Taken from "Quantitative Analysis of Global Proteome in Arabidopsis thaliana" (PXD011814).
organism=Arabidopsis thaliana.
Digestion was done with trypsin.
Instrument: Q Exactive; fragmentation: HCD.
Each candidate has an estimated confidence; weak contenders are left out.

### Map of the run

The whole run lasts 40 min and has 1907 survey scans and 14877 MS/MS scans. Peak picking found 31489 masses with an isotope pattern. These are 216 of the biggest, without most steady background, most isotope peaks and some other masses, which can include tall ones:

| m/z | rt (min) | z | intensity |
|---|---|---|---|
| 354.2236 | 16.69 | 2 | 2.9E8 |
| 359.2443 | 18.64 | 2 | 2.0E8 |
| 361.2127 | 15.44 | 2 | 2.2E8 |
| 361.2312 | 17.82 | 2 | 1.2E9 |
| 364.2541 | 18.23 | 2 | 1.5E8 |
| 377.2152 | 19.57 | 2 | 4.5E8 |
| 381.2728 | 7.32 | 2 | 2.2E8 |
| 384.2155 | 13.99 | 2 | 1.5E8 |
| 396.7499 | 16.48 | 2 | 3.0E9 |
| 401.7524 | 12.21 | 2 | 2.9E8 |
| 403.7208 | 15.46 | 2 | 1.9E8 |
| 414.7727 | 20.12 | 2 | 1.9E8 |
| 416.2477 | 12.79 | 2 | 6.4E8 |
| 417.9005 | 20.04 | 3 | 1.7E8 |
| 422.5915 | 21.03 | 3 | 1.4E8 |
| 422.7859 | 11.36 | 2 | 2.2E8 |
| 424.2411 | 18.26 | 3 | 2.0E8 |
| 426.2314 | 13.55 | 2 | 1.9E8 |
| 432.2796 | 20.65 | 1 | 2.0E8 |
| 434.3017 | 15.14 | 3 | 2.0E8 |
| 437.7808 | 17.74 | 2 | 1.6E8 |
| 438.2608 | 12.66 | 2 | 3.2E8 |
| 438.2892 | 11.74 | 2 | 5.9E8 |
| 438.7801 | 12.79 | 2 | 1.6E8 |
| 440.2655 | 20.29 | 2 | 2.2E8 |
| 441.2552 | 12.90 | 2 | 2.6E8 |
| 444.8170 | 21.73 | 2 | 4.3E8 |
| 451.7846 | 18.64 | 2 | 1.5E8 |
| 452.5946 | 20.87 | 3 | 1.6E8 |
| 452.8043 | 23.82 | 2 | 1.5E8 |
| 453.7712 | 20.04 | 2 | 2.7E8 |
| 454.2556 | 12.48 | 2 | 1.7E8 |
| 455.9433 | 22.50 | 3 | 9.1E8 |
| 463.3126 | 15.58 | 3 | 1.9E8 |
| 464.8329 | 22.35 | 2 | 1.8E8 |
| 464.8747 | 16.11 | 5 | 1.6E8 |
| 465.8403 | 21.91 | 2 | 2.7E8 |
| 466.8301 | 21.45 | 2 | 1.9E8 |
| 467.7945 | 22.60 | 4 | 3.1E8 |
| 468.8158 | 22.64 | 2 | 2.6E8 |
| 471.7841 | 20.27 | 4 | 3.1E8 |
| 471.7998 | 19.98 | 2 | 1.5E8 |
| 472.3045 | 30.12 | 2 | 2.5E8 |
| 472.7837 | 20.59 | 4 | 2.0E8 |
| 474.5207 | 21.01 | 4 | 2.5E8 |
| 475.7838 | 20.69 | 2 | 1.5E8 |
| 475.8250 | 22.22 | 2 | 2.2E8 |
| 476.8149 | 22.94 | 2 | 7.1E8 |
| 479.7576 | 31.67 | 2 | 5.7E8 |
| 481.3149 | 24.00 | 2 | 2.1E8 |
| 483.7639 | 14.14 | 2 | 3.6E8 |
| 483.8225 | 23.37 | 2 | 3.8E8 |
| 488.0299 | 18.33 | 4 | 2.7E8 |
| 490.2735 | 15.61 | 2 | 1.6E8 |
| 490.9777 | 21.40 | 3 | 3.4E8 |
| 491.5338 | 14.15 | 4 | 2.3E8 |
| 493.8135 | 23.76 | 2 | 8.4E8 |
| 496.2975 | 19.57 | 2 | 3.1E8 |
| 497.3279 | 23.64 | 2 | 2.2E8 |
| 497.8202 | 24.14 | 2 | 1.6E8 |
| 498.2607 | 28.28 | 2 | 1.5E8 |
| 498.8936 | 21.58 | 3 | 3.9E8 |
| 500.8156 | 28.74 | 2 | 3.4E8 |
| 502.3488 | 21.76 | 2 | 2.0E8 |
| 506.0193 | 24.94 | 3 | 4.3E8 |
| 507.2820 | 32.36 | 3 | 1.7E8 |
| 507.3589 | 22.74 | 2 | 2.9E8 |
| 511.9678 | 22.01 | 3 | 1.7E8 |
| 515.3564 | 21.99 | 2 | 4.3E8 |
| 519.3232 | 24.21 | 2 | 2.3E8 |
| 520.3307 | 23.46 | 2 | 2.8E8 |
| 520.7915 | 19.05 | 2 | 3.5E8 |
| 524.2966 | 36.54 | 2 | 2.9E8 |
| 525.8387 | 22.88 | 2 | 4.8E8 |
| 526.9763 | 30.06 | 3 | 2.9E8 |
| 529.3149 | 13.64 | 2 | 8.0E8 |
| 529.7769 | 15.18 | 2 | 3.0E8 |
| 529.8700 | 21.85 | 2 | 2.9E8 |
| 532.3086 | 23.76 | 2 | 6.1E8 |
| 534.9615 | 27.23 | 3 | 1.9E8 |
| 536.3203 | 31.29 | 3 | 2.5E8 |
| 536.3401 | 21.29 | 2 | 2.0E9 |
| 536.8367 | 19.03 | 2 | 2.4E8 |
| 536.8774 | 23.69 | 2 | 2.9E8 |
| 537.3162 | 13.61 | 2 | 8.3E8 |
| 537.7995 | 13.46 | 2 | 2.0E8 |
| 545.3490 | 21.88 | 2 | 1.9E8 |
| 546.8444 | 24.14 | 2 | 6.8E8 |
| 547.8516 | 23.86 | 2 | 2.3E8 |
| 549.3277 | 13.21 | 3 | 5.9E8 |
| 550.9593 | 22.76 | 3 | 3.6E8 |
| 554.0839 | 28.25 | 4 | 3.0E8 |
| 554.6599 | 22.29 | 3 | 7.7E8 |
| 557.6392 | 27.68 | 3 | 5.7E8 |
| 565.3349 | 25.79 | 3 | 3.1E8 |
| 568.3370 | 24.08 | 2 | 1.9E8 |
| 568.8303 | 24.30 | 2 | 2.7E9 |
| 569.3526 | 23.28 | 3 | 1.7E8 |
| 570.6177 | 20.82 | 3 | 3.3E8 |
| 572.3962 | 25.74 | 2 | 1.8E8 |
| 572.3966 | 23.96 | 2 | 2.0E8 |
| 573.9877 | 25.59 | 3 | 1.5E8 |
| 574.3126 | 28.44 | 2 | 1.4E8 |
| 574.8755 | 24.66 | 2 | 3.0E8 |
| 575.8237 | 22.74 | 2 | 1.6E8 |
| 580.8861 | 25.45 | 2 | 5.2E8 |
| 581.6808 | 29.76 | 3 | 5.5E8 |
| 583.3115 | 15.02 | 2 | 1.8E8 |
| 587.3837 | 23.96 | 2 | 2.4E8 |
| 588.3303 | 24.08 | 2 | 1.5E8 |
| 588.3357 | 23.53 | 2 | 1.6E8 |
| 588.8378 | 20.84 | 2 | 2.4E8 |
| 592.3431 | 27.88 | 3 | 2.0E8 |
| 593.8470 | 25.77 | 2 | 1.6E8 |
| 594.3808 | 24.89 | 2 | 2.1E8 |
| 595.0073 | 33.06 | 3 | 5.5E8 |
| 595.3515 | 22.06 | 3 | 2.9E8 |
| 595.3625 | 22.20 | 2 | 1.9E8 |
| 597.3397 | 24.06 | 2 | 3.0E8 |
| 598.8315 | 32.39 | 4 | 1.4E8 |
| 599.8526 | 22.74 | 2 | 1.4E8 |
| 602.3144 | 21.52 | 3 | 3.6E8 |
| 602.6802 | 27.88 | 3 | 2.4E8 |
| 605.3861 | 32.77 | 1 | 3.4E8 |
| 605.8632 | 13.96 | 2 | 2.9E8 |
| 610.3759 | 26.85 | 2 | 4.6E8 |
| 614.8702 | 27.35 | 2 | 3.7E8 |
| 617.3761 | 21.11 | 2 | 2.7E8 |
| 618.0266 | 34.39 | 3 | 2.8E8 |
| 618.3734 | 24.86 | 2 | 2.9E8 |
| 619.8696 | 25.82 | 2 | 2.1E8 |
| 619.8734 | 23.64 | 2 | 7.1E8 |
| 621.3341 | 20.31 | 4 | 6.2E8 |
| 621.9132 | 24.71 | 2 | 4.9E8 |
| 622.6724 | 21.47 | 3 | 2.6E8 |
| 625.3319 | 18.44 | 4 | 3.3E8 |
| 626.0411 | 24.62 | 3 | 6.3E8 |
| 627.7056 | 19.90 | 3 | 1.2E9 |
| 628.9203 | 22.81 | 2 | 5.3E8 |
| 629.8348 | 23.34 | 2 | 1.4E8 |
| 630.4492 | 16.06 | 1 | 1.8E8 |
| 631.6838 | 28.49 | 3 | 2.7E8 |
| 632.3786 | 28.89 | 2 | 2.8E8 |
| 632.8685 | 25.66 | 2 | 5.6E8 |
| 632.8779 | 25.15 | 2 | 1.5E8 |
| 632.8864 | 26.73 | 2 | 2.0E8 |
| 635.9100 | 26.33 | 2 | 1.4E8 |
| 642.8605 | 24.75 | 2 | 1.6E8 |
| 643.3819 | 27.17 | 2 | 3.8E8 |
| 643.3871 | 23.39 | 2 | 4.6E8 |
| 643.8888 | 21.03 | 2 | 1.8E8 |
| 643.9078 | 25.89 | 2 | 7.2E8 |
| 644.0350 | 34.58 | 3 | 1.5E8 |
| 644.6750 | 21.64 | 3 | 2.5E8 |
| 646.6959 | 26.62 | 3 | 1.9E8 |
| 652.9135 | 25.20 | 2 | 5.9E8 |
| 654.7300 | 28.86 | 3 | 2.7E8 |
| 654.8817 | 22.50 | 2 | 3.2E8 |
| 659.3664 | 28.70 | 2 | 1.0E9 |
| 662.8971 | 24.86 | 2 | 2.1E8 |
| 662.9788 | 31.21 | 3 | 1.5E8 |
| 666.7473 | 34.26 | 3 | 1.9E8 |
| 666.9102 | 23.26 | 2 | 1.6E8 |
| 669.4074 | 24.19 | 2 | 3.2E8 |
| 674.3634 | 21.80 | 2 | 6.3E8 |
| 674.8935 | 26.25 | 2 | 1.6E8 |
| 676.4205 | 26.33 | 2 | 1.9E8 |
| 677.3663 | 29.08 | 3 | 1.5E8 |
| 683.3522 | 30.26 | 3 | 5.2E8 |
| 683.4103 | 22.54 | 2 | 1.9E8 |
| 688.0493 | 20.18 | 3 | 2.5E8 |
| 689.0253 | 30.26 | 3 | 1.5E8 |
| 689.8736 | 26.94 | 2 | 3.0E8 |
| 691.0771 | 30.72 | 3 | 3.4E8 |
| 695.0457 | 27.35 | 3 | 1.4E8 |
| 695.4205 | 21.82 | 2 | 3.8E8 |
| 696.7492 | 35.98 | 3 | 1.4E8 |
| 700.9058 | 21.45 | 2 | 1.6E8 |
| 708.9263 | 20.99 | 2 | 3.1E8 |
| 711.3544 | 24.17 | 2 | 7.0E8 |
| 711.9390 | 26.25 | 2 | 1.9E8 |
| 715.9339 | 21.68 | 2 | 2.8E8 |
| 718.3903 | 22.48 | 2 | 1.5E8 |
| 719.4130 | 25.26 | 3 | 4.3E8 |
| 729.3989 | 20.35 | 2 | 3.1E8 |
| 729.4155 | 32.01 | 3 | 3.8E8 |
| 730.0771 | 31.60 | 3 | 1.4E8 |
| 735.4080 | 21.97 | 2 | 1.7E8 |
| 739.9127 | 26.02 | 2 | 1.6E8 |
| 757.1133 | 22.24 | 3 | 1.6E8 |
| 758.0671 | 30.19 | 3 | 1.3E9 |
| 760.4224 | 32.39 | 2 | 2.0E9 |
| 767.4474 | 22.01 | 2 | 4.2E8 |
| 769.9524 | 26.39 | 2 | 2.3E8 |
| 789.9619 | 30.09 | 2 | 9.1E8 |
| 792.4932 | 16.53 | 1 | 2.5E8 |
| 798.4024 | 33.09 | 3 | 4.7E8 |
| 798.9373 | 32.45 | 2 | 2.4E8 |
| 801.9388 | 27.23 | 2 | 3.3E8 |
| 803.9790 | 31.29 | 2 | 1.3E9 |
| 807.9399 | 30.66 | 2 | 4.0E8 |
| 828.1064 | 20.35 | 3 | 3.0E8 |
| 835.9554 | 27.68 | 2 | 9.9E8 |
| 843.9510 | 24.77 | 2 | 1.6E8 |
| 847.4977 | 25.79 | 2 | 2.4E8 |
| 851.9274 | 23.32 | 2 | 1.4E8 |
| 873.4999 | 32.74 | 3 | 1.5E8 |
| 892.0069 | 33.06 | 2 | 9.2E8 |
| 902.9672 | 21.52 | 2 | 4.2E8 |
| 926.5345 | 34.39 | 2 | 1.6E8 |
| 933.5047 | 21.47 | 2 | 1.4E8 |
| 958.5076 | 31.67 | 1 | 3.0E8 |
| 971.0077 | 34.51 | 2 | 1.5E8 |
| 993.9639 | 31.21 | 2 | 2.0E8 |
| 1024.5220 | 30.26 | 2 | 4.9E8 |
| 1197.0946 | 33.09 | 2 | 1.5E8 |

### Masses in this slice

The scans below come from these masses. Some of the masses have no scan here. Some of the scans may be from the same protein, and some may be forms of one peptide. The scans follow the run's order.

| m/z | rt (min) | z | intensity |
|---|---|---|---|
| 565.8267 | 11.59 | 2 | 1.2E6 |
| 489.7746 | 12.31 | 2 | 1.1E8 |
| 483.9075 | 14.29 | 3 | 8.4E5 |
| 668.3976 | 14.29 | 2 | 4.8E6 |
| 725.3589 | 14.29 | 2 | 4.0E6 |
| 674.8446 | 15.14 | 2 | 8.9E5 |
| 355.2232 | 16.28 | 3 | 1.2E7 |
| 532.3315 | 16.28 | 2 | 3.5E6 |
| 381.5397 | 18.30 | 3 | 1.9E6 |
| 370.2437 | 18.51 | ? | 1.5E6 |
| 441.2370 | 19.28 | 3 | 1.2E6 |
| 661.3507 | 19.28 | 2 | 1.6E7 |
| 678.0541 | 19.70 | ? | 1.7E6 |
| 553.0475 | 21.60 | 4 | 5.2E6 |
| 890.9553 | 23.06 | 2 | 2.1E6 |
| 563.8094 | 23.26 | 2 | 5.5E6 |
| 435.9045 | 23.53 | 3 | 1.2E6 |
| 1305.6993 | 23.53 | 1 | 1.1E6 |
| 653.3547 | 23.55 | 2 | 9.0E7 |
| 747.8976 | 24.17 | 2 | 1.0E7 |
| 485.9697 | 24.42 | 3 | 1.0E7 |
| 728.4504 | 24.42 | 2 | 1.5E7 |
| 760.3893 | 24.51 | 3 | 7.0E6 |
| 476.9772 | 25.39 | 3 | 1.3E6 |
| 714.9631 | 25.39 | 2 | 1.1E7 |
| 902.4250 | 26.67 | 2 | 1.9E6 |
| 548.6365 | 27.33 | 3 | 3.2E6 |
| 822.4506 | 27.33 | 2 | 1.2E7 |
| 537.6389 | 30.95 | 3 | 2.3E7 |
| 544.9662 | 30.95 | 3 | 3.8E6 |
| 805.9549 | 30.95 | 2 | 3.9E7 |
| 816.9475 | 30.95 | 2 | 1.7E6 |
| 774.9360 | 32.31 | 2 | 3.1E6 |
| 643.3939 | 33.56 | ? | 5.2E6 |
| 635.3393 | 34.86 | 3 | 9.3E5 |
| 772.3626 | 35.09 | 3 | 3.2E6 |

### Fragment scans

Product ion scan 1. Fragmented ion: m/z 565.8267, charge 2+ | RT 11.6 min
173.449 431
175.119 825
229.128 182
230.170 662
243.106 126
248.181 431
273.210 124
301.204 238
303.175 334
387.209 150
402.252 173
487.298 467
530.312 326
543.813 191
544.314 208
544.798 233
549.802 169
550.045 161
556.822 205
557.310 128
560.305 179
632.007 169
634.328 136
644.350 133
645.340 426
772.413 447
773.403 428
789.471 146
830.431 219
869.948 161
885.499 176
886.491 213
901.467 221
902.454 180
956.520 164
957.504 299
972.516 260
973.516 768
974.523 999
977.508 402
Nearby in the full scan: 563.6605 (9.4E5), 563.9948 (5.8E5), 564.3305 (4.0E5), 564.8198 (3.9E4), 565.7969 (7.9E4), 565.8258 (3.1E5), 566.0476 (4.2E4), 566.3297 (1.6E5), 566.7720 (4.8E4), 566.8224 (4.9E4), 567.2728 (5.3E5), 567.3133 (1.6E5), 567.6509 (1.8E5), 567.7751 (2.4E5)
ID: (+229.16)-ATQNQLAR (0.99)
Ions assigned:
  175.119 y1
  230.170 tag ion
  487.298 y4
  772.413 b5
  530.312 b3
  301.204 b1
  556.822 prec-H2O++
  229.128 y2-NH3
  885.499 b6
  402.252 b2
  956.520 b7
  644.350 b4
  557.310 prec-NH3++
  273.210 a1

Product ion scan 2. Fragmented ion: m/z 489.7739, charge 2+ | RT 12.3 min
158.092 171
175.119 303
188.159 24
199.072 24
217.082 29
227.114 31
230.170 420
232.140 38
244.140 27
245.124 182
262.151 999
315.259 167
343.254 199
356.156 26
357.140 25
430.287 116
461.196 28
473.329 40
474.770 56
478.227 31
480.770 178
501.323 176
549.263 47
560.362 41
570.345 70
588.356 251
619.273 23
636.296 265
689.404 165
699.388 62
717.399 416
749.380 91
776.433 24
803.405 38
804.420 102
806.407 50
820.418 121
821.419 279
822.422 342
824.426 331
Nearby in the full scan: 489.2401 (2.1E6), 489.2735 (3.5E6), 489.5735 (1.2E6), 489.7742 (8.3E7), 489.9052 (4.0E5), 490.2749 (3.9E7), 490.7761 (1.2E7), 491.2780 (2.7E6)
ID: (+229.16)-ISASESR (0.99)
Ions assigned:
  262.151 y2
  230.170 tag ion
  717.399 b5
  175.119 y1
  636.296 y6
  588.356 b4
  343.254 b1
  245.124 y2-NH3
  480.770 prec-H2O++
  501.323 b3
  158.092 y1-NH3
  315.259 a1
  689.404 a5
  430.287 b2
  570.345 b4-H2O
  699.388 b5-H2O
  549.263 y5
  560.362 a4
  473.329 a3
  478.227 y4
  217.082 internal SE
  461.196 y4-NH3
  244.140 y2-H2O
  199.072 internal SE-H2O
  619.273 y6-NH3

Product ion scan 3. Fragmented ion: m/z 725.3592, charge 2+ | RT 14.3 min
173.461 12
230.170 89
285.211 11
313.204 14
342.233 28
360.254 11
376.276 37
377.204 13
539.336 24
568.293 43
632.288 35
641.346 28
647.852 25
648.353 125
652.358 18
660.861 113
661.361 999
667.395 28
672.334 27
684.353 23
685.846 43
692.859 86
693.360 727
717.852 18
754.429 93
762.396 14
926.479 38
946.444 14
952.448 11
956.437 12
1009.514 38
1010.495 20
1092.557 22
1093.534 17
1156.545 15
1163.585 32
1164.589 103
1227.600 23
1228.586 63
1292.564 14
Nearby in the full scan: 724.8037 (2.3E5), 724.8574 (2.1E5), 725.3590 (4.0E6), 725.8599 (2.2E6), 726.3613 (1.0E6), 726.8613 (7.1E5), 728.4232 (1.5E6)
ID: (+229.16)-M(+15.99)M(+15.99)GDSGAYK(+229.16) (0.90)
Ions assigned:
  693.360 prec-CH4SO++
  754.429 y5
  230.170 tag ion
  926.479 y7
  1009.514 y8-CH4SO
  376.276 y1
  632.288 b4-CH4SO
  667.395 y4
  539.336 y2
  377.204 b1

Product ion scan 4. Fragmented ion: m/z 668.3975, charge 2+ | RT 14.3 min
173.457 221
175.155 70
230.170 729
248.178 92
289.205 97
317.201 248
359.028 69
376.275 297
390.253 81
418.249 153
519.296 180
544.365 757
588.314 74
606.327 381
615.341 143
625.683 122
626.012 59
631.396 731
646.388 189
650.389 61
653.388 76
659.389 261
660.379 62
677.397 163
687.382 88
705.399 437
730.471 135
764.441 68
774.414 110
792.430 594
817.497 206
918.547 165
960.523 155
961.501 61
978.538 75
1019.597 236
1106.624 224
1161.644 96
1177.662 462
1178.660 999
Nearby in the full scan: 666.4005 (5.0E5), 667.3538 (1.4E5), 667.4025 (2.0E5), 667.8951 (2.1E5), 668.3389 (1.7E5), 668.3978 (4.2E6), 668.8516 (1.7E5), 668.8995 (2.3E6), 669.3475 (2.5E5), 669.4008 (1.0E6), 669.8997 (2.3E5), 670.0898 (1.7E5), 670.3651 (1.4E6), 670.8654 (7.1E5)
ID: not identified

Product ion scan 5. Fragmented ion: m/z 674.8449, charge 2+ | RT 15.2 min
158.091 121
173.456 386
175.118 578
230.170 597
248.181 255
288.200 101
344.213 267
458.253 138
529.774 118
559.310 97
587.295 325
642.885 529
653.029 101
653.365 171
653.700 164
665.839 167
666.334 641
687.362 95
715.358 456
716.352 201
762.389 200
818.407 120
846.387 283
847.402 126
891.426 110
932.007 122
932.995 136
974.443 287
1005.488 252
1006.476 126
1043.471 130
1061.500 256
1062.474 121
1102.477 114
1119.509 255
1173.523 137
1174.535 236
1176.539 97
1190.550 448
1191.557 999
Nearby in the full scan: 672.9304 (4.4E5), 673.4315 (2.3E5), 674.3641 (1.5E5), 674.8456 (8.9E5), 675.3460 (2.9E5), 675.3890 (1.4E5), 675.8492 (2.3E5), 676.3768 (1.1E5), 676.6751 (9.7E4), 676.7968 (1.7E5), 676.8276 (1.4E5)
ID: (+229.16)-NNEQMQSLR (0.99)
Ions assigned:
  666.334 prec-NH3++
  230.170 tag ion
  175.118 y1
  715.358 b4
  587.295 b3
  974.443 b6
  846.387 b5
  344.213 b1
  1061.500 b7
  1005.488 y8
  762.389 y6
  665.839 prec-H2O++
  458.253 b2
  1043.471 b7-H2O
  158.091 y1-NH3
  891.426 y7
  288.200 y2
  559.310 a3
  687.362 a4

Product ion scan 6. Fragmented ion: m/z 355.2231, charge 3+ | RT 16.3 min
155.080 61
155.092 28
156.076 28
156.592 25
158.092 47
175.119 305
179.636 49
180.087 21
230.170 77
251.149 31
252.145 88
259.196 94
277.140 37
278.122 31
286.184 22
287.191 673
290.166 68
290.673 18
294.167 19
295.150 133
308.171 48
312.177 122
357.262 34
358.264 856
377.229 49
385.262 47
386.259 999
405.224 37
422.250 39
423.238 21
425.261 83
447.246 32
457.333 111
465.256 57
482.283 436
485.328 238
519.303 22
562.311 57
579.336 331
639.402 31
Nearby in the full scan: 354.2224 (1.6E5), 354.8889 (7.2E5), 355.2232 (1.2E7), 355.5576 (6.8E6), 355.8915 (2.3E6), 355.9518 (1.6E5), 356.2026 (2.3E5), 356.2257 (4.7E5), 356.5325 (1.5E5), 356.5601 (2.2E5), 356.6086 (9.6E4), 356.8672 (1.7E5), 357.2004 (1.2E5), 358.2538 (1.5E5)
ID: (+229.16)-GVVPGLHR (0.99)
Ions assigned:
  386.259 b2
  358.264 a2
  287.191 b1
  482.283 y4
  579.336 y5
  175.119 y1
  485.328 b3
  295.150 y2-NH3
  312.177 y2
  457.333 a3
  259.196 a1
  425.261 y3
  230.170 tag ion
  155.080 internal PG
  465.256 y4-NH3
  562.311 y5-NH3
  308.171 internal GLH
  158.092 y1-NH3
  405.224 internal PGLH
  251.149 internal LH
  639.402 b5
  156.592 y2++
  294.167 y2-H2O

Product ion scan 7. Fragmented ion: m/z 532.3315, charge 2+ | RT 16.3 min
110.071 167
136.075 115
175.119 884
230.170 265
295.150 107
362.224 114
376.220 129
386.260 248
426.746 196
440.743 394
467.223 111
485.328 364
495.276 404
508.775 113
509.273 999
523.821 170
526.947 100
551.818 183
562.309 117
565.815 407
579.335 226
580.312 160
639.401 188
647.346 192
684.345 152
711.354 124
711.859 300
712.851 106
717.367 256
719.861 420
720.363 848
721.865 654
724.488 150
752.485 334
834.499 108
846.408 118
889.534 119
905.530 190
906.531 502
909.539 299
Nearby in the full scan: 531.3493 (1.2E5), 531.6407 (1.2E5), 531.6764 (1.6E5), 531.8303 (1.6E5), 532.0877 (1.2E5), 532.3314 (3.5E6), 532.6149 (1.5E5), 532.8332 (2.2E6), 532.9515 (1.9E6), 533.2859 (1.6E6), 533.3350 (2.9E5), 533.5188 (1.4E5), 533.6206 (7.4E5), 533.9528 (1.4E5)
Same neutral mass as scan 6, at another charge and at about the same time. Recurring here: scan 6's b2, b3, b5, y1 and y5.
ID: (+229.16)-GVVPGLHR (0.99)
Ions assigned:
  175.119 y1
  485.328 b3
  752.485 b6
  230.170 tag ion
  386.260 b2
  579.335 y5
  639.401 b5
  523.821 prec-NH3++
  110.071 imm(H)
  724.488 a6
  562.309 y5-NH3
  295.150 y2-NH3

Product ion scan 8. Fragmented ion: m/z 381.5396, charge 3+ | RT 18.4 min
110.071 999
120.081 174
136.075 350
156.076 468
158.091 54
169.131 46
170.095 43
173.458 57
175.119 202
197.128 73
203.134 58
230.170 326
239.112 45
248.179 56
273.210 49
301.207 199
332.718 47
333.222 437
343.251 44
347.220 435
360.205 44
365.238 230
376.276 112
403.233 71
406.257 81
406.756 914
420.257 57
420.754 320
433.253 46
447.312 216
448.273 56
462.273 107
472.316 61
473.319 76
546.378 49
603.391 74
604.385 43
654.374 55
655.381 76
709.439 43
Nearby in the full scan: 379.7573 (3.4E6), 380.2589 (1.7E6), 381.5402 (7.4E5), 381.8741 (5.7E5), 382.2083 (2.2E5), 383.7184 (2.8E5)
ID: no peptide assigned

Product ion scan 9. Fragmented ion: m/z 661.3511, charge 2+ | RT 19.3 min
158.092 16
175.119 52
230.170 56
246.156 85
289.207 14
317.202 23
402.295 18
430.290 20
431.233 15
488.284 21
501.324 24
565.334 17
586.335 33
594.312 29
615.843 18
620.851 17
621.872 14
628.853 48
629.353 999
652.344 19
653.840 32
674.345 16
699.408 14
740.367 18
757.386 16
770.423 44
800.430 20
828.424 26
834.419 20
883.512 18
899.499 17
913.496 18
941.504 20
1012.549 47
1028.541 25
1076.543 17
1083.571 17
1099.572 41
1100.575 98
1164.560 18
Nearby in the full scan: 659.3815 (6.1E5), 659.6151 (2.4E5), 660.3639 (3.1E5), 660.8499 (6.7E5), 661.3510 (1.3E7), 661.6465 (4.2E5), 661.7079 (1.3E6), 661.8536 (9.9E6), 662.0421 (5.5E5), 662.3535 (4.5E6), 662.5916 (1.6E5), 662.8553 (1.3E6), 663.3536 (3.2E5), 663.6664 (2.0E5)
ID: (+229.16)-SLAM(+15.99)GELEAR (0.99)
Ions assigned:
  629.353 prec-CH4SO++
  246.156 y2
  230.170 tag ion
  175.119 y1
  1012.549 b8-CH4SO
  770.423 b6-CH4SO
  828.424 y8-CH4SO
  501.324 b3
  317.202 b1
  488.284 y4
  941.504 y9-CH4SO
  430.290 b2
  834.419 b6
  652.344 prec-H2O++
  883.512 b7-CH4SO
  402.295 a2
  1076.543 b8
  674.345 y6
  158.092 y1-NH3
  757.386 y7-CH4SO
  289.207 a1

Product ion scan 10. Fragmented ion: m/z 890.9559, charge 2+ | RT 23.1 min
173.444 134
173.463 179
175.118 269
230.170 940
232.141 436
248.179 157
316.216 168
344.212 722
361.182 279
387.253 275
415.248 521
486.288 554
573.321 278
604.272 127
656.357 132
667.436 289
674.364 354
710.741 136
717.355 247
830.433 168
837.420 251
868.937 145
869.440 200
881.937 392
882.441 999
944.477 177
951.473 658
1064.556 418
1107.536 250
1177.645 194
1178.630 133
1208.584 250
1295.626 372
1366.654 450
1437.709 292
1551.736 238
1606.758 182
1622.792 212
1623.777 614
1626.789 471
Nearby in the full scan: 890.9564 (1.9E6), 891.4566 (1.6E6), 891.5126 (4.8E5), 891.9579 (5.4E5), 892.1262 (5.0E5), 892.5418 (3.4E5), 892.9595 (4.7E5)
ID: (+229.16)-NAASTYNILNEEGR (0.99)
Ions assigned:
  882.441 prec-NH3++
  230.170 tag ion
  344.212 b1
  951.473 b7
  486.288 b3
  415.248 b2
  1366.654 y12
  232.141 y2
  1064.556 b8
  881.937 prec-H2O++
  1295.626 y11
  674.364 b5
  1437.709 y13
  361.182 y3
  573.321 b4
  387.253 a2
  175.118 y1
  837.420 b6
  1107.536 y9
  1208.584 y10
  717.355 y6
  1177.645 b9
  944.477 y8
  830.433 y7
  316.216 a1
  656.357 b5-H2O
  604.272 y5

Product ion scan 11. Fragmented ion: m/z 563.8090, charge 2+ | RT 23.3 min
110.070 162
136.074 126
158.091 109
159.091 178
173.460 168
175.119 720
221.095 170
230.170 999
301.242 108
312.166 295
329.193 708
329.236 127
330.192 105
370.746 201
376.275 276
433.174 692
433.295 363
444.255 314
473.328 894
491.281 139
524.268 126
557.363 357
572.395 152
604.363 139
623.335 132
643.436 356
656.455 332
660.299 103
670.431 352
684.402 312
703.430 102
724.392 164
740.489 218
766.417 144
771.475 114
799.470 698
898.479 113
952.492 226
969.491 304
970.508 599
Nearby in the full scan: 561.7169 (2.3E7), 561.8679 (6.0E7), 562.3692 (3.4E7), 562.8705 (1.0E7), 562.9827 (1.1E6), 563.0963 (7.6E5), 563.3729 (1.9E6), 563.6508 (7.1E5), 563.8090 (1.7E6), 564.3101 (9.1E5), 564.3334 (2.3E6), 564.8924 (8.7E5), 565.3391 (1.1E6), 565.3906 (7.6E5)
ID: (+229.16)-MYVTLDR (0.90)
Ions assigned:
  230.170 tag ion
  175.119 y1
  952.492 b6
  724.392 b4
  766.417 y6
  623.335 b3
  136.074 imm(Y)
  524.268 b2
  158.091 y1-NH3

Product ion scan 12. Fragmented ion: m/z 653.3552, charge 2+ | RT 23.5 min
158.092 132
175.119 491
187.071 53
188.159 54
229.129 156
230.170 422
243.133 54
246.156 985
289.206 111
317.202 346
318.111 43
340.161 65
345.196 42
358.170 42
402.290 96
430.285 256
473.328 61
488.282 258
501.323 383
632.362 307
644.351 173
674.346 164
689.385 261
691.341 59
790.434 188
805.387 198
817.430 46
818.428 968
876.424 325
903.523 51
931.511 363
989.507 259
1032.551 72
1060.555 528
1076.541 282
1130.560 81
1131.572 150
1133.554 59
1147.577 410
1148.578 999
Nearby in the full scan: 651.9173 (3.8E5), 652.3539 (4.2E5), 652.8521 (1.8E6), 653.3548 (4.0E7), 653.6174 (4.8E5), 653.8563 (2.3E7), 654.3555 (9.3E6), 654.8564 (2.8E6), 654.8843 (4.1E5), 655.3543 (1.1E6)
Compared with scan 9, this peptide measures about 15.99 Da lighter. The peaks in common include scan 9's b1, b2, b3, y1, y2, y4 and y6. Shifted by that mass: scan 9's b6 to 818.428, b8 to 1060.555.
ID: (+229.16)-SLAMGELEAR (0.99)
Ions assigned:
  246.156 y2
  818.428 b6
  1060.555 b8
  175.119 y1
  230.170 tag ion
  501.323 b3
  931.511 b7
  317.202 b1
  876.424 y8
  632.362 b4
  689.385 b5
  989.507 y9
  488.282 y4
  430.285 b2
  805.387 y7
  790.434 a6
  644.351 prec-H2O++
  674.346 y6
  229.129 y2-NH3
  158.092 y1-NH3
  289.206 a1
  402.290 a2
  473.328 a3
  243.133 internal EL
  187.071 internal GE
  318.111 internal MGE
  358.170 y3-NH3

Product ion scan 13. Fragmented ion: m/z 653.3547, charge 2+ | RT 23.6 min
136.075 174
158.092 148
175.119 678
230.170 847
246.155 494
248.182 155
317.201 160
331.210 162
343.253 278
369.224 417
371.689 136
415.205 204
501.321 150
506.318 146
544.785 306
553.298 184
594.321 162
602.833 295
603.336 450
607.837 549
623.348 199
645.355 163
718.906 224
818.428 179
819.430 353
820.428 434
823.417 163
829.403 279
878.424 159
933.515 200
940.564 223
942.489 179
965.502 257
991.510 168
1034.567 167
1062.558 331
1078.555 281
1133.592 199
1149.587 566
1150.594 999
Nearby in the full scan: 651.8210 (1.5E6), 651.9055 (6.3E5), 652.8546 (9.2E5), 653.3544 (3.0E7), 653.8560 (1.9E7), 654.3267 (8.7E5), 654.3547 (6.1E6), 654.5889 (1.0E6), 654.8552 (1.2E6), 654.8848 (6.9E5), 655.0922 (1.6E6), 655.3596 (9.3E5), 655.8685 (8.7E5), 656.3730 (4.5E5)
The same precursor as scan 12 and at about the same time. Recurring here: that scan's b1, b3, b6, y1 and y2.
ID: (+229.16)-SLAMGELEAR (0.99)
Ions assigned:
  230.170 tag ion
  175.119 y1
  246.155 y2
  818.428 b6
  317.201 b1
  501.321 b3
  158.092 y1-NH3

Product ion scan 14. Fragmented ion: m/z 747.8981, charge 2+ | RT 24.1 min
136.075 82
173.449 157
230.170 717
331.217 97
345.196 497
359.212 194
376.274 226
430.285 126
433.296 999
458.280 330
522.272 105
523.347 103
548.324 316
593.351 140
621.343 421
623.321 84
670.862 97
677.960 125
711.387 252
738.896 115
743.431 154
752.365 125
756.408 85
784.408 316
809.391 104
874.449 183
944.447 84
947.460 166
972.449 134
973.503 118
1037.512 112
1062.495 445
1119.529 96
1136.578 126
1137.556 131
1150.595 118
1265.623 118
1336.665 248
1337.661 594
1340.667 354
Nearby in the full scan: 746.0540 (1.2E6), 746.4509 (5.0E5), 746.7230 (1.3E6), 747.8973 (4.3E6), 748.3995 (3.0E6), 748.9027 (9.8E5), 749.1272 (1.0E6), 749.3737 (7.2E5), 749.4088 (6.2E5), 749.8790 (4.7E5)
ID: (+229.16)-EYTEGYFK(+229.16) (0.99)
Ions assigned:
  230.170 tag ion
  376.274 y1
  359.212 b1
  743.431 y4
  972.449 b6
  1136.578 y7
  752.365 b4
  973.503 y6
  738.896 prec-H2O++
  522.272 b2
  809.391 b5
  523.347 y2
  331.217 a1
  1119.529 b7
  623.321 b3
  136.075 imm(Y)

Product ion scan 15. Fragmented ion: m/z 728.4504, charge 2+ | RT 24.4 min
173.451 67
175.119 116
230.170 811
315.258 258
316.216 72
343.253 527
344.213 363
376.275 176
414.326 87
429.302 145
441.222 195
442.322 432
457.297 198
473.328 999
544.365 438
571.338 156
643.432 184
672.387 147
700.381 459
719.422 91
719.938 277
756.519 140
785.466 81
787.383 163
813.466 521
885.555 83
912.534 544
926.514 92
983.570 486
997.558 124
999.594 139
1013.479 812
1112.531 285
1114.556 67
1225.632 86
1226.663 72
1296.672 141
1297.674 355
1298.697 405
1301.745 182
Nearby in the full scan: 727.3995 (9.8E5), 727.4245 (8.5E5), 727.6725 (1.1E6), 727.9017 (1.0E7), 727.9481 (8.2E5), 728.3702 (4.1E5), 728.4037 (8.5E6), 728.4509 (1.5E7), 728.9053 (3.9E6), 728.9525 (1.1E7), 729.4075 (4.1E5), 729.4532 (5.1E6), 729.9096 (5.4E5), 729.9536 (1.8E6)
ID: (+229.16)-NINELVAPK(+229.16) (0.99)
Ions assigned:
  473.328 y2
  230.170 tag ion
  912.534 b6
  813.466 b5
  983.570 b7
  700.381 b4
  544.365 y3
  344.213 b1
  719.938 prec-NH3++
  457.297 b2
  643.432 y4
  376.275 y1
  571.338 b3
  672.387 a4
  429.302 a2
  756.519 y5
  999.594 y7
  885.555 y6
  785.466 a5
  316.216 a1

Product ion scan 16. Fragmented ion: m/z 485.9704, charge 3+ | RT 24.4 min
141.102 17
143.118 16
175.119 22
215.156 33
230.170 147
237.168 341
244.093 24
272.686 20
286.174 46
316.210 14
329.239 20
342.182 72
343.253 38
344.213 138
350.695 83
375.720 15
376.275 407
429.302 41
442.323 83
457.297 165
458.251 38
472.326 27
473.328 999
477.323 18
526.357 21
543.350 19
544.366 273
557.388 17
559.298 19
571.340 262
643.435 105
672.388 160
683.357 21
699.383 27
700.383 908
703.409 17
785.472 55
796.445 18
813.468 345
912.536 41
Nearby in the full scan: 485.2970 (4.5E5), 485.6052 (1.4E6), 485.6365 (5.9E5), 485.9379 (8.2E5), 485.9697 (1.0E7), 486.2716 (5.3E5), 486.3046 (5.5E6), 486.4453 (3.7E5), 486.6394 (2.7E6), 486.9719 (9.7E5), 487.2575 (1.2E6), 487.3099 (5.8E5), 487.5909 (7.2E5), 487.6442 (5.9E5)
The same neutral mass as scan 15, at another charge and at about the same time. Shared peaks include scan 15's b3, b4, b5, b6, y1, y2, y3 and y4.
ID: (+229.16)-NINELVAPK(+229.16) (0.99)
Ions assigned:
  473.328 y2
  700.383 b4
  376.275 y1
  813.468 b5
  237.168 y2++
  544.366 y3
  571.340 b3
  457.297 b2
  672.388 a4
  230.170 tag ion
  344.213 b1
  643.435 y4
  785.472 a5
  429.302 a2
  912.536 b6
  244.093 internal NE
  526.357 y3-H2O
  683.357 b4-NH3
  272.686 y3++
  543.350 a3
  796.445 b5-NH3

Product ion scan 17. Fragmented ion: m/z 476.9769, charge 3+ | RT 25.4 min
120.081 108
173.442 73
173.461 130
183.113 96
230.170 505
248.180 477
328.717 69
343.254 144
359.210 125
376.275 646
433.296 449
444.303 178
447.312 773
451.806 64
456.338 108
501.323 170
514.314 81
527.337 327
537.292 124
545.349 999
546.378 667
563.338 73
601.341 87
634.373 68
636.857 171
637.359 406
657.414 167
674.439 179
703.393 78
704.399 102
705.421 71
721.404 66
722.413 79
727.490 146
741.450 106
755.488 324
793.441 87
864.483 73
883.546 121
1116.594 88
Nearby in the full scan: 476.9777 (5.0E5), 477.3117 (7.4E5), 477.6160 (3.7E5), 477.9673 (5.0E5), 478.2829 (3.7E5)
ID: (+229.16)-LTTPLQVAK(+229.16) (0.99)
Ions assigned:
  545.349 b3
  447.312 y2
  546.378 y3
  376.275 y1
  230.170 tag ion
  527.337 b3-H2O
  755.488 b5
  674.439 y4
  444.303 b2
  657.414 y4-NH3
  727.490 a5
  343.254 b1
  883.546 b6

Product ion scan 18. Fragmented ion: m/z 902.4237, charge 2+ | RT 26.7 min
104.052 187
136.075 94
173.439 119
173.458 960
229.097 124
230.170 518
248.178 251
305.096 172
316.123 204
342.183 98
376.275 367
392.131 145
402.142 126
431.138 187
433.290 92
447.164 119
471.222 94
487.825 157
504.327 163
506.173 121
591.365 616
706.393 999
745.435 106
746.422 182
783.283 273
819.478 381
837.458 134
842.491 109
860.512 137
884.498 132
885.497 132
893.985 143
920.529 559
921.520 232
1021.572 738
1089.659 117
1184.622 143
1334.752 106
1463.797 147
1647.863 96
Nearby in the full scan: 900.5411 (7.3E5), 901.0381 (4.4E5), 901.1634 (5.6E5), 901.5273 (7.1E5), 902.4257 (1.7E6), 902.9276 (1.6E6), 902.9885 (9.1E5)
ID: (+42.01)-MMSGGNYTTIDSQK(+229.16) (0.99)
Ions assigned:
  706.393 y4
  1021.572 y7
  591.365 y3
  920.529 y6
  230.170 tag ion
  819.478 y5
  376.275 y1
  783.283 b7
  316.123 internal SGGN
  431.138 b4-H2O
  104.052 imm(M)
  305.096 b2
  392.131 b3
  1184.622 y8
  506.173 b5
  136.075 imm(Y)

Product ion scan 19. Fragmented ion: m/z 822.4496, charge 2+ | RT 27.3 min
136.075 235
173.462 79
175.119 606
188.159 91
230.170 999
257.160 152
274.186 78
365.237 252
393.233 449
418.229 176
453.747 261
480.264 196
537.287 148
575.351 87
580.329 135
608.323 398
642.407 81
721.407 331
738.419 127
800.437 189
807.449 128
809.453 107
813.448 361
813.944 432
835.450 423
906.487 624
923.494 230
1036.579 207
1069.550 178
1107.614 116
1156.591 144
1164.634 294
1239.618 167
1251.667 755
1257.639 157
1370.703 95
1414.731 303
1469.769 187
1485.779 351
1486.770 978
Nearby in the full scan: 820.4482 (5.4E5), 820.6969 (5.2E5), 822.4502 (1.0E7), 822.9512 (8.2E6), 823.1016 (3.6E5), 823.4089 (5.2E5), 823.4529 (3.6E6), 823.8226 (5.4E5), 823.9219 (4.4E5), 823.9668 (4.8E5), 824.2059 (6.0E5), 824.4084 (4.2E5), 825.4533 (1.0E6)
ID: (+229.16)-YSGALNAYSTIVR (0.99)
Ions assigned:
  230.170 tag ion
  1251.667 y12
  906.487 b7
  175.119 y1
  393.233 b1
  813.944 prec-NH3++
  835.450 b6
  608.323 b4
  813.448 prec-H2O++
  721.407 b5
  1164.634 y11
  365.237 a1
  136.075 imm(Y)
  923.494 y8
  1036.579 y9
  480.264 b2
  1469.769 b12
  1069.550 b8
  1239.618 b10-H2O
  1257.639 b10
  257.160 y2-NH3
  537.287 b3
  1156.591 b9
  580.329 a4
  738.419 y6
  1107.614 y10
  809.453 y7
  1370.703 b11
  575.351 y5
  274.186 y2

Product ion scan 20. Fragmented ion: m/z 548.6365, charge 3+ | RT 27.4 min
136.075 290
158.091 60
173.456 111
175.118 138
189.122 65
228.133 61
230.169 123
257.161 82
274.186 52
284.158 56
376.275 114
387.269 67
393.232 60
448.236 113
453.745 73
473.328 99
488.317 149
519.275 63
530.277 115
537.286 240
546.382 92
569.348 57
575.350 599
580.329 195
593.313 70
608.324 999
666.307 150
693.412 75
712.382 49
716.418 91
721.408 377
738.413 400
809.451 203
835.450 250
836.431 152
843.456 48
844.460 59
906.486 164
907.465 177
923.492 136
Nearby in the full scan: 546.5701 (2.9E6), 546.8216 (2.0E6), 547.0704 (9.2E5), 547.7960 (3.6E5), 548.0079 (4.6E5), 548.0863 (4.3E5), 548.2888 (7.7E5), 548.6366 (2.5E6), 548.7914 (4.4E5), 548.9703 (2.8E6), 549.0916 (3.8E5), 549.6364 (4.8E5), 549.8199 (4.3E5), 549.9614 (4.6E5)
Same neutral mass as scan 19, at another charge and at about the same time. Shared peaks include that scan's b6, b7, y1, y2, y5, y6, y7 and y8.
ID: (+229.16)-YSGALNAYSTIVR (0.99)
Ions assigned:
  608.324 b4
  575.350 y5
  738.413 y6
  721.408 b5
  136.075 imm(Y)
  835.450 b6
  537.286 b3
  809.451 y7
  580.329 a4
  906.486 b7
  488.317 y4
  175.118 y1
  923.492 y8
  230.169 tag ion
  257.161 y2-NH3
  693.412 a5
  387.269 y3
  519.275 b3-H2O
  228.133 internal LN
  393.232 b1
  158.091 y1-NH3
  274.186 y2

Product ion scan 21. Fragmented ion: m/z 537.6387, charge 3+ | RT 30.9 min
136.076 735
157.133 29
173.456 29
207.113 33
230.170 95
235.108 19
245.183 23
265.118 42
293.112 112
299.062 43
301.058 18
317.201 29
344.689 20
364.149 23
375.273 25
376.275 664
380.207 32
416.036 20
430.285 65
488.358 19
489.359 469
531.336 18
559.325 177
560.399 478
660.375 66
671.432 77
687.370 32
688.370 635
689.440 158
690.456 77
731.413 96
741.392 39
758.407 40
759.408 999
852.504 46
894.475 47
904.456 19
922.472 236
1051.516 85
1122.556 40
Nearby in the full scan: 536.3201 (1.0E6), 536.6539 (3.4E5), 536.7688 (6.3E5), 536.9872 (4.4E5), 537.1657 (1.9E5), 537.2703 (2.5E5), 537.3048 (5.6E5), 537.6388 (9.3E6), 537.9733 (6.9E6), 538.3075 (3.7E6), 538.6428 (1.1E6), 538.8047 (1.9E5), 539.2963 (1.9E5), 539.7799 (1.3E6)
ID: (+229.16)-SLEEAYEALK(+229.16) (0.99)
Ions assigned:
  759.408 b5
  136.076 imm(Y)
  376.275 y1
  688.370 b4
  560.399 y3
  489.359 y2
  922.472 b6
  559.325 b3
  689.440 y4
  293.112 internal YE
  731.413 a5
  230.170 tag ion
  1051.516 b7
  671.432 y4-H2O
  660.375 a4
  430.285 b2
  894.475 a6
  852.504 y5
  265.118 internal YE-CO
  1122.556 b8
  741.392 b5-H2O
  207.113 internal AY-CO
  317.201 b1
  364.149 internal EAY
  245.183 y2++
  904.456 b6-H2O
  235.108 internal AY
  531.336 a3

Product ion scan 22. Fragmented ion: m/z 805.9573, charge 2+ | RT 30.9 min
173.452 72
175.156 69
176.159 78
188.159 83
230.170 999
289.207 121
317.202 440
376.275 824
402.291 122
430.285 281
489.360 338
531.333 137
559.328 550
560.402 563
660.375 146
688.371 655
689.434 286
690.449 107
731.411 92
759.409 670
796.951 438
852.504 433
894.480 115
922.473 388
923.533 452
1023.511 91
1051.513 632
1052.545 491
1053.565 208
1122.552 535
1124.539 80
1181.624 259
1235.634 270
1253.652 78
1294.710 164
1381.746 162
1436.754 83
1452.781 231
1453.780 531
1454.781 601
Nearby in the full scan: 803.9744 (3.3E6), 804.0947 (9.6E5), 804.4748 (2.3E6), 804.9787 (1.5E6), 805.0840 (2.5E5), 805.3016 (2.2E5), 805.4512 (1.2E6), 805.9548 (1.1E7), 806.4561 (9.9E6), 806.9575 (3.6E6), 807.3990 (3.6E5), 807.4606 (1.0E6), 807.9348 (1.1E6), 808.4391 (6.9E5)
The same neutral mass as scan 21, in a different charge state and at about the same time. Recurring here: that scan's b6, b7, b8, y1, y2, y3, y4 and y5.
ID: (+229.16)-SLEEAYEALK(+229.16) (0.99)
Ions assigned:
  230.170 tag ion
  376.275 y1
  759.409 b5
  688.371 b4
  1051.513 b7
  560.402 y3
  559.328 b3
  1122.552 b8
  923.533 y6
  317.202 b1
  796.951 prec-H2O++
  852.504 y5
  922.473 b6
  489.360 y2
  689.434 y4
  430.285 b2
  1235.634 b9
  1181.624 y8
  1294.710 y9
  660.375 a4
  531.333 a3
  402.291 a2
  289.207 a1
  894.480 a6
  731.411 a5

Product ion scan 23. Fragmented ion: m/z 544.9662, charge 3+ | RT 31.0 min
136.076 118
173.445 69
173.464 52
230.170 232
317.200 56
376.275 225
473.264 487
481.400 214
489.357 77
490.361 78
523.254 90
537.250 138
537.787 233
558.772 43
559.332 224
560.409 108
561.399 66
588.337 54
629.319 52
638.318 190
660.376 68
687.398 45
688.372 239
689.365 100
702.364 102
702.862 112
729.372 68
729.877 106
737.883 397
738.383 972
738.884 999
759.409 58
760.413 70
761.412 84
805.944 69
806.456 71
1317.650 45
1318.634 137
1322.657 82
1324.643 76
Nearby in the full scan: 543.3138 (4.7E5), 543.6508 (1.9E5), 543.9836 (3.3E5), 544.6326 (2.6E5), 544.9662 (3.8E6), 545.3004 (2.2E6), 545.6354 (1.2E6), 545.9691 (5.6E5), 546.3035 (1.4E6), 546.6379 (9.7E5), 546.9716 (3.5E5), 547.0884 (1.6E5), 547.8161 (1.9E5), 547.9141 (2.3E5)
Compared with scan 22, the neutral mass is about 21.98 Da heavier. Shared peaks include that scan's b1, b3, b4, b5, y1 and y2.
ID: (+229.16)-SLEEAYEALK(+229.16) plus a sodium ion in place of a proton (+21.982 Da), site not determined (0.90)
Ions assigned:
  473.264 y6++
  688.372 b4
  537.787 y7++
  230.170 tag ion
  376.275 y1
  559.332 b3
  136.076 imm(Y)
  489.357 y2
  660.376 a4
  759.409 b5
  317.200 b1

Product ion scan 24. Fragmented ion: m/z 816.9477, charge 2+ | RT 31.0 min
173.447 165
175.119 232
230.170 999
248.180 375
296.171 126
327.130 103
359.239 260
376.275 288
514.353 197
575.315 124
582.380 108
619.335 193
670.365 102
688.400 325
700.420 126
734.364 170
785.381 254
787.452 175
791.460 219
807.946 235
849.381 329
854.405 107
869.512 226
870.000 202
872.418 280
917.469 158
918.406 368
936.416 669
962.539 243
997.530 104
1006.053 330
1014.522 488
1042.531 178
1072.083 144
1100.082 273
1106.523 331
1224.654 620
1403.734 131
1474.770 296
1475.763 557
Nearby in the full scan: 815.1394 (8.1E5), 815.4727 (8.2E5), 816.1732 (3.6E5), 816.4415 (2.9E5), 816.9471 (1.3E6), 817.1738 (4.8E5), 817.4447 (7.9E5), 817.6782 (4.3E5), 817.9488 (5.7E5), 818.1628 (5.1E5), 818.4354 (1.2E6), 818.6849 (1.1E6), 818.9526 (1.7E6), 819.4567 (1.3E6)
ID: (+229.16)-SLEEAYEALK(+229.16) plus a sodium ion in place of a proton (+21.982 Da), site not determined (0.20); else (+229.16)-TTVSPETILESAR (0.10)
Ions assigned (first sequence):
  230.170 tag ion
  376.275 y1
  807.946 prec-H2O++
  670.365 b4-H2O

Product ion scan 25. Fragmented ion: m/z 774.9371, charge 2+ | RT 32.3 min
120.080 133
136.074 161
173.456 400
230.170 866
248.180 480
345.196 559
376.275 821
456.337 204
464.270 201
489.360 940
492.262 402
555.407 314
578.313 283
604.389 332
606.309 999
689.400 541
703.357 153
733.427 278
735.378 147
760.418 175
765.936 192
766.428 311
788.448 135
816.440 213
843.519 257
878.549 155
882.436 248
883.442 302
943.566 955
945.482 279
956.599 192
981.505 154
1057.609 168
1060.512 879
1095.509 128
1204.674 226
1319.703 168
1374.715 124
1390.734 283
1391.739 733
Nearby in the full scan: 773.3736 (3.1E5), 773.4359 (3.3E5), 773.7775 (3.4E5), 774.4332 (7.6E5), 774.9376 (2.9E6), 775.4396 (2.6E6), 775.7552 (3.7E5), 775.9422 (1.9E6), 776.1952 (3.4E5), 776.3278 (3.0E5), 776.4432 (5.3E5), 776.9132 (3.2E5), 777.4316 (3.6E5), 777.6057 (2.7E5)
ID: (+229.16)-DFNPLEDLK(+229.16) (0.99)
Ions assigned:
  606.309 b3
  943.566 y6
  489.360 y2
  1060.512 b7
  230.170 tag ion
  376.275 y1
  345.196 b1
  492.262 b2
  604.389 y3
  766.428 prec-NH3++
  578.313 a3
  945.482 b6
  733.427 y4
  1204.674 y8
  816.440 b5
  464.270 a2
  765.936 prec-H2O++
  1057.609 y7
  703.357 b4
  788.448 a5
  120.080 imm(F)

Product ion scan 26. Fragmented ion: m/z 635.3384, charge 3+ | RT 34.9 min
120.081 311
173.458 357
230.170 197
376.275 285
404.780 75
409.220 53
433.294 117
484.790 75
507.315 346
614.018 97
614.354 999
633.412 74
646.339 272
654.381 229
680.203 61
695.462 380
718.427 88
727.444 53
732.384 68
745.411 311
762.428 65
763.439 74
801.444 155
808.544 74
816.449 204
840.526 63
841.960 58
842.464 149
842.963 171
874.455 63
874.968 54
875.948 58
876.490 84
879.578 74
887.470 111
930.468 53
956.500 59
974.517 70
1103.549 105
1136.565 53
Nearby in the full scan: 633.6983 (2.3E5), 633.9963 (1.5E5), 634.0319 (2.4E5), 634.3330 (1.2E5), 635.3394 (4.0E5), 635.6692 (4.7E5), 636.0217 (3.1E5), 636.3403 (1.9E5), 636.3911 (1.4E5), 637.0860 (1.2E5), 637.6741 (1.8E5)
ID: (+229.16)-IGMDVAASEFFMK(+229.16) (0.99)
Ions assigned:
  507.315 y2
  745.411 b5
  120.081 imm(F)
  376.275 y1
  646.339 b4
  654.381 y3
  816.449 b6
  230.170 tag ion
  801.444 y4
  887.470 b7
  1103.549 b9
  974.517 b8
  956.500 b8-H2O

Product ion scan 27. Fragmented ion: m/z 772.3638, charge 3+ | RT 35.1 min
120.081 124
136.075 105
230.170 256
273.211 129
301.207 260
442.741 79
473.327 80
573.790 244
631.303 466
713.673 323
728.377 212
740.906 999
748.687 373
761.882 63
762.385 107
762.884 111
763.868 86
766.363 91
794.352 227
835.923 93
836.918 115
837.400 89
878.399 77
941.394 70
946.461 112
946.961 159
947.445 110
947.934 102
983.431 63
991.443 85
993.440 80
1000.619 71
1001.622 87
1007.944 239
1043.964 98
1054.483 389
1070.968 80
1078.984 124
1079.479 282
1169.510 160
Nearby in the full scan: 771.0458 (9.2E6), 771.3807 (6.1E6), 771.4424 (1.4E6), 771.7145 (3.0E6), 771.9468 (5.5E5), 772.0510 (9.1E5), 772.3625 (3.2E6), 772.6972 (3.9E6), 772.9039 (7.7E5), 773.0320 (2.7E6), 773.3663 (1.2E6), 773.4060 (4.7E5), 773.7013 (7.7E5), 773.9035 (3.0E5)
ID: unknown

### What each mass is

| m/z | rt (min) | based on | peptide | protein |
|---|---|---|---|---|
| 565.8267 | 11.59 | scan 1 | (+229.16)-ATQNQLAR | atpA |
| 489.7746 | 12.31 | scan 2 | (+229.16)-ISASESR | atpA |
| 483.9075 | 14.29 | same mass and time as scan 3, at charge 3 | (+229.16)-M(+15.99)M(+15.99)GDSGAYK(+229.16) | PUMP1 |
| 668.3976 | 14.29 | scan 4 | unlabelled | - |
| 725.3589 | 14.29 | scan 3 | (+229.16)-M(+15.99)M(+15.99)GDSGAYK(+229.16) | PUMP1 |
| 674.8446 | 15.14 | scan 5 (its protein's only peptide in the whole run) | (+229.16)-NNEQMQSLR | Uncharacterized protein At2g25800 (O82317) (rests on one peptide) |
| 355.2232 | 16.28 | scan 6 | (+229.16)-GVVPGLHR | PUMP1 |
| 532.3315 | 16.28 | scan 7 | (+229.16)-GVVPGLHR | PUMP1 |
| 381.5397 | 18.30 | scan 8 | unlabelled | - |
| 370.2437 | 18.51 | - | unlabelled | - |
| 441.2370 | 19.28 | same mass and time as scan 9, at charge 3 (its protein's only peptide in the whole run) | (+229.16)-SLAM(+15.99)GELEAR | CLPT1 (rests on one peptide) |
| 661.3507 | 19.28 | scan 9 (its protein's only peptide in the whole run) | (+229.16)-SLAM(+15.99)GELEAR | CLPT1 (rests on one peptide) |
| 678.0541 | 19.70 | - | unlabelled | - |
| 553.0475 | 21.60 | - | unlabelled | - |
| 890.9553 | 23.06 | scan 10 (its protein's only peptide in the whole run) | (+229.16)-NAASTYNILNEEGR | NADH dehydrogenase [ubiquinone] 1 alpha subcomplex assembly factor 3 (A0A178VD63) (rests on one peptide) |
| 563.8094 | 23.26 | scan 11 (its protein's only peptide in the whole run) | (+229.16)-MYVTLDR | PGM1 (rests on one peptide) |
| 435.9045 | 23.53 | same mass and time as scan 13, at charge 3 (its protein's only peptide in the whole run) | (+229.16)-SLAMGELEAR | CLPT1 (rests on one peptide) |
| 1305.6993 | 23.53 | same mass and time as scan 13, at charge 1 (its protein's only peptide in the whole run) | (+229.16)-SLAMGELEAR | CLPT1 (rests on one peptide) |
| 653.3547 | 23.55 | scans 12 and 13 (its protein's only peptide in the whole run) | (+229.16)-SLAMGELEAR | CLPT1 (rests on one peptide) |
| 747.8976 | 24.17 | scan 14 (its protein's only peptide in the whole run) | (+229.16)-EYTEGYFK(+229.16) | At1g04350 (rests on one peptide) |
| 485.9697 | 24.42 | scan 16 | (+229.16)-NINELVAPK(+229.16) | ENO1 |
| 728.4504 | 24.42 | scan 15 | (+229.16)-NINELVAPK(+229.16) | ENO1 |
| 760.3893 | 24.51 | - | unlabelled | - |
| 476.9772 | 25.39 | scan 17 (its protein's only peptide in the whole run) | (+229.16)-LTTPLQVAK(+229.16) | FAAH (rests on one peptide) |
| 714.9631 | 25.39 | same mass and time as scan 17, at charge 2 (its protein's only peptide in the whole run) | (+229.16)-LTTPLQVAK(+229.16) | FAAH (rests on one peptide) |
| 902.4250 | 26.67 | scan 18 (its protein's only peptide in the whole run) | (+42.01)-MMSGGNYTTIDSQK(+229.16) | Protein YIP (A0A384K8E3) (rests on one peptide) |
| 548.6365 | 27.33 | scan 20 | (+229.16)-YSGALNAYSTIVR | PUMP1 |
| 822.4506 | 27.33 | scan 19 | (+229.16)-YSGALNAYSTIVR | PUMP1 |
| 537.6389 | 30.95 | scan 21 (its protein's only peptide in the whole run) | (+229.16)-SLEEAYEALK(+229.16) | RPN2 (rests on one peptide) |
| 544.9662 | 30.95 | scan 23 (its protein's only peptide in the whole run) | (+229.16)-SLEEAYEALK(+229.16) plus a sodium ion in place of a proton (+21.982 Da), site not determined | RPN2 (rests on one peptide) |
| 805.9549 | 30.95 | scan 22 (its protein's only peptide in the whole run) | (+229.16)-SLEEAYEALK(+229.16) | RPN2 (rests on one peptide) |
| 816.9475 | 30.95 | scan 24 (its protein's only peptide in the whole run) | (+229.16)-SLEEAYEALK(+229.16) with a sodium ion in place of a proton (+21.982 Da) (unlocalised) (only a guess) | RPN2, if the peptide is right (rests on one peptide) |
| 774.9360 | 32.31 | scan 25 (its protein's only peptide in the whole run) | (+229.16)-DFNPLEDLK(+229.16) | EMB3004 (rests on one peptide) |
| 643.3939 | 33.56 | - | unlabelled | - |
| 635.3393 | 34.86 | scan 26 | (+229.16)-IGMDVAASEFFMK(+229.16) | ENO1 |
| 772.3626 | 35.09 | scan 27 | unlabelled | - |

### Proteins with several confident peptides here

- Scans 1 and 2: 2 peptides of ATP synthase subunit alpha, chloroplastic (atpA, P56757). These scans cover residues 122-128 and 406-413 of its 507 residues.
- Scans 3, 6, 7, 19 and 20: 3 peptides of Mitochondrial uncoupling protein 1 (PUMP1, O81845). These scans cover residues 77-84, 156-168 and 242-250 of its 306 residues.
- Scans 15, 16 and 26: 2 peptides of Enolase 1, chloroplastic (ENO1, Q9C9C4). These scans cover residues 115-123 and 287-299 of its 477 residues.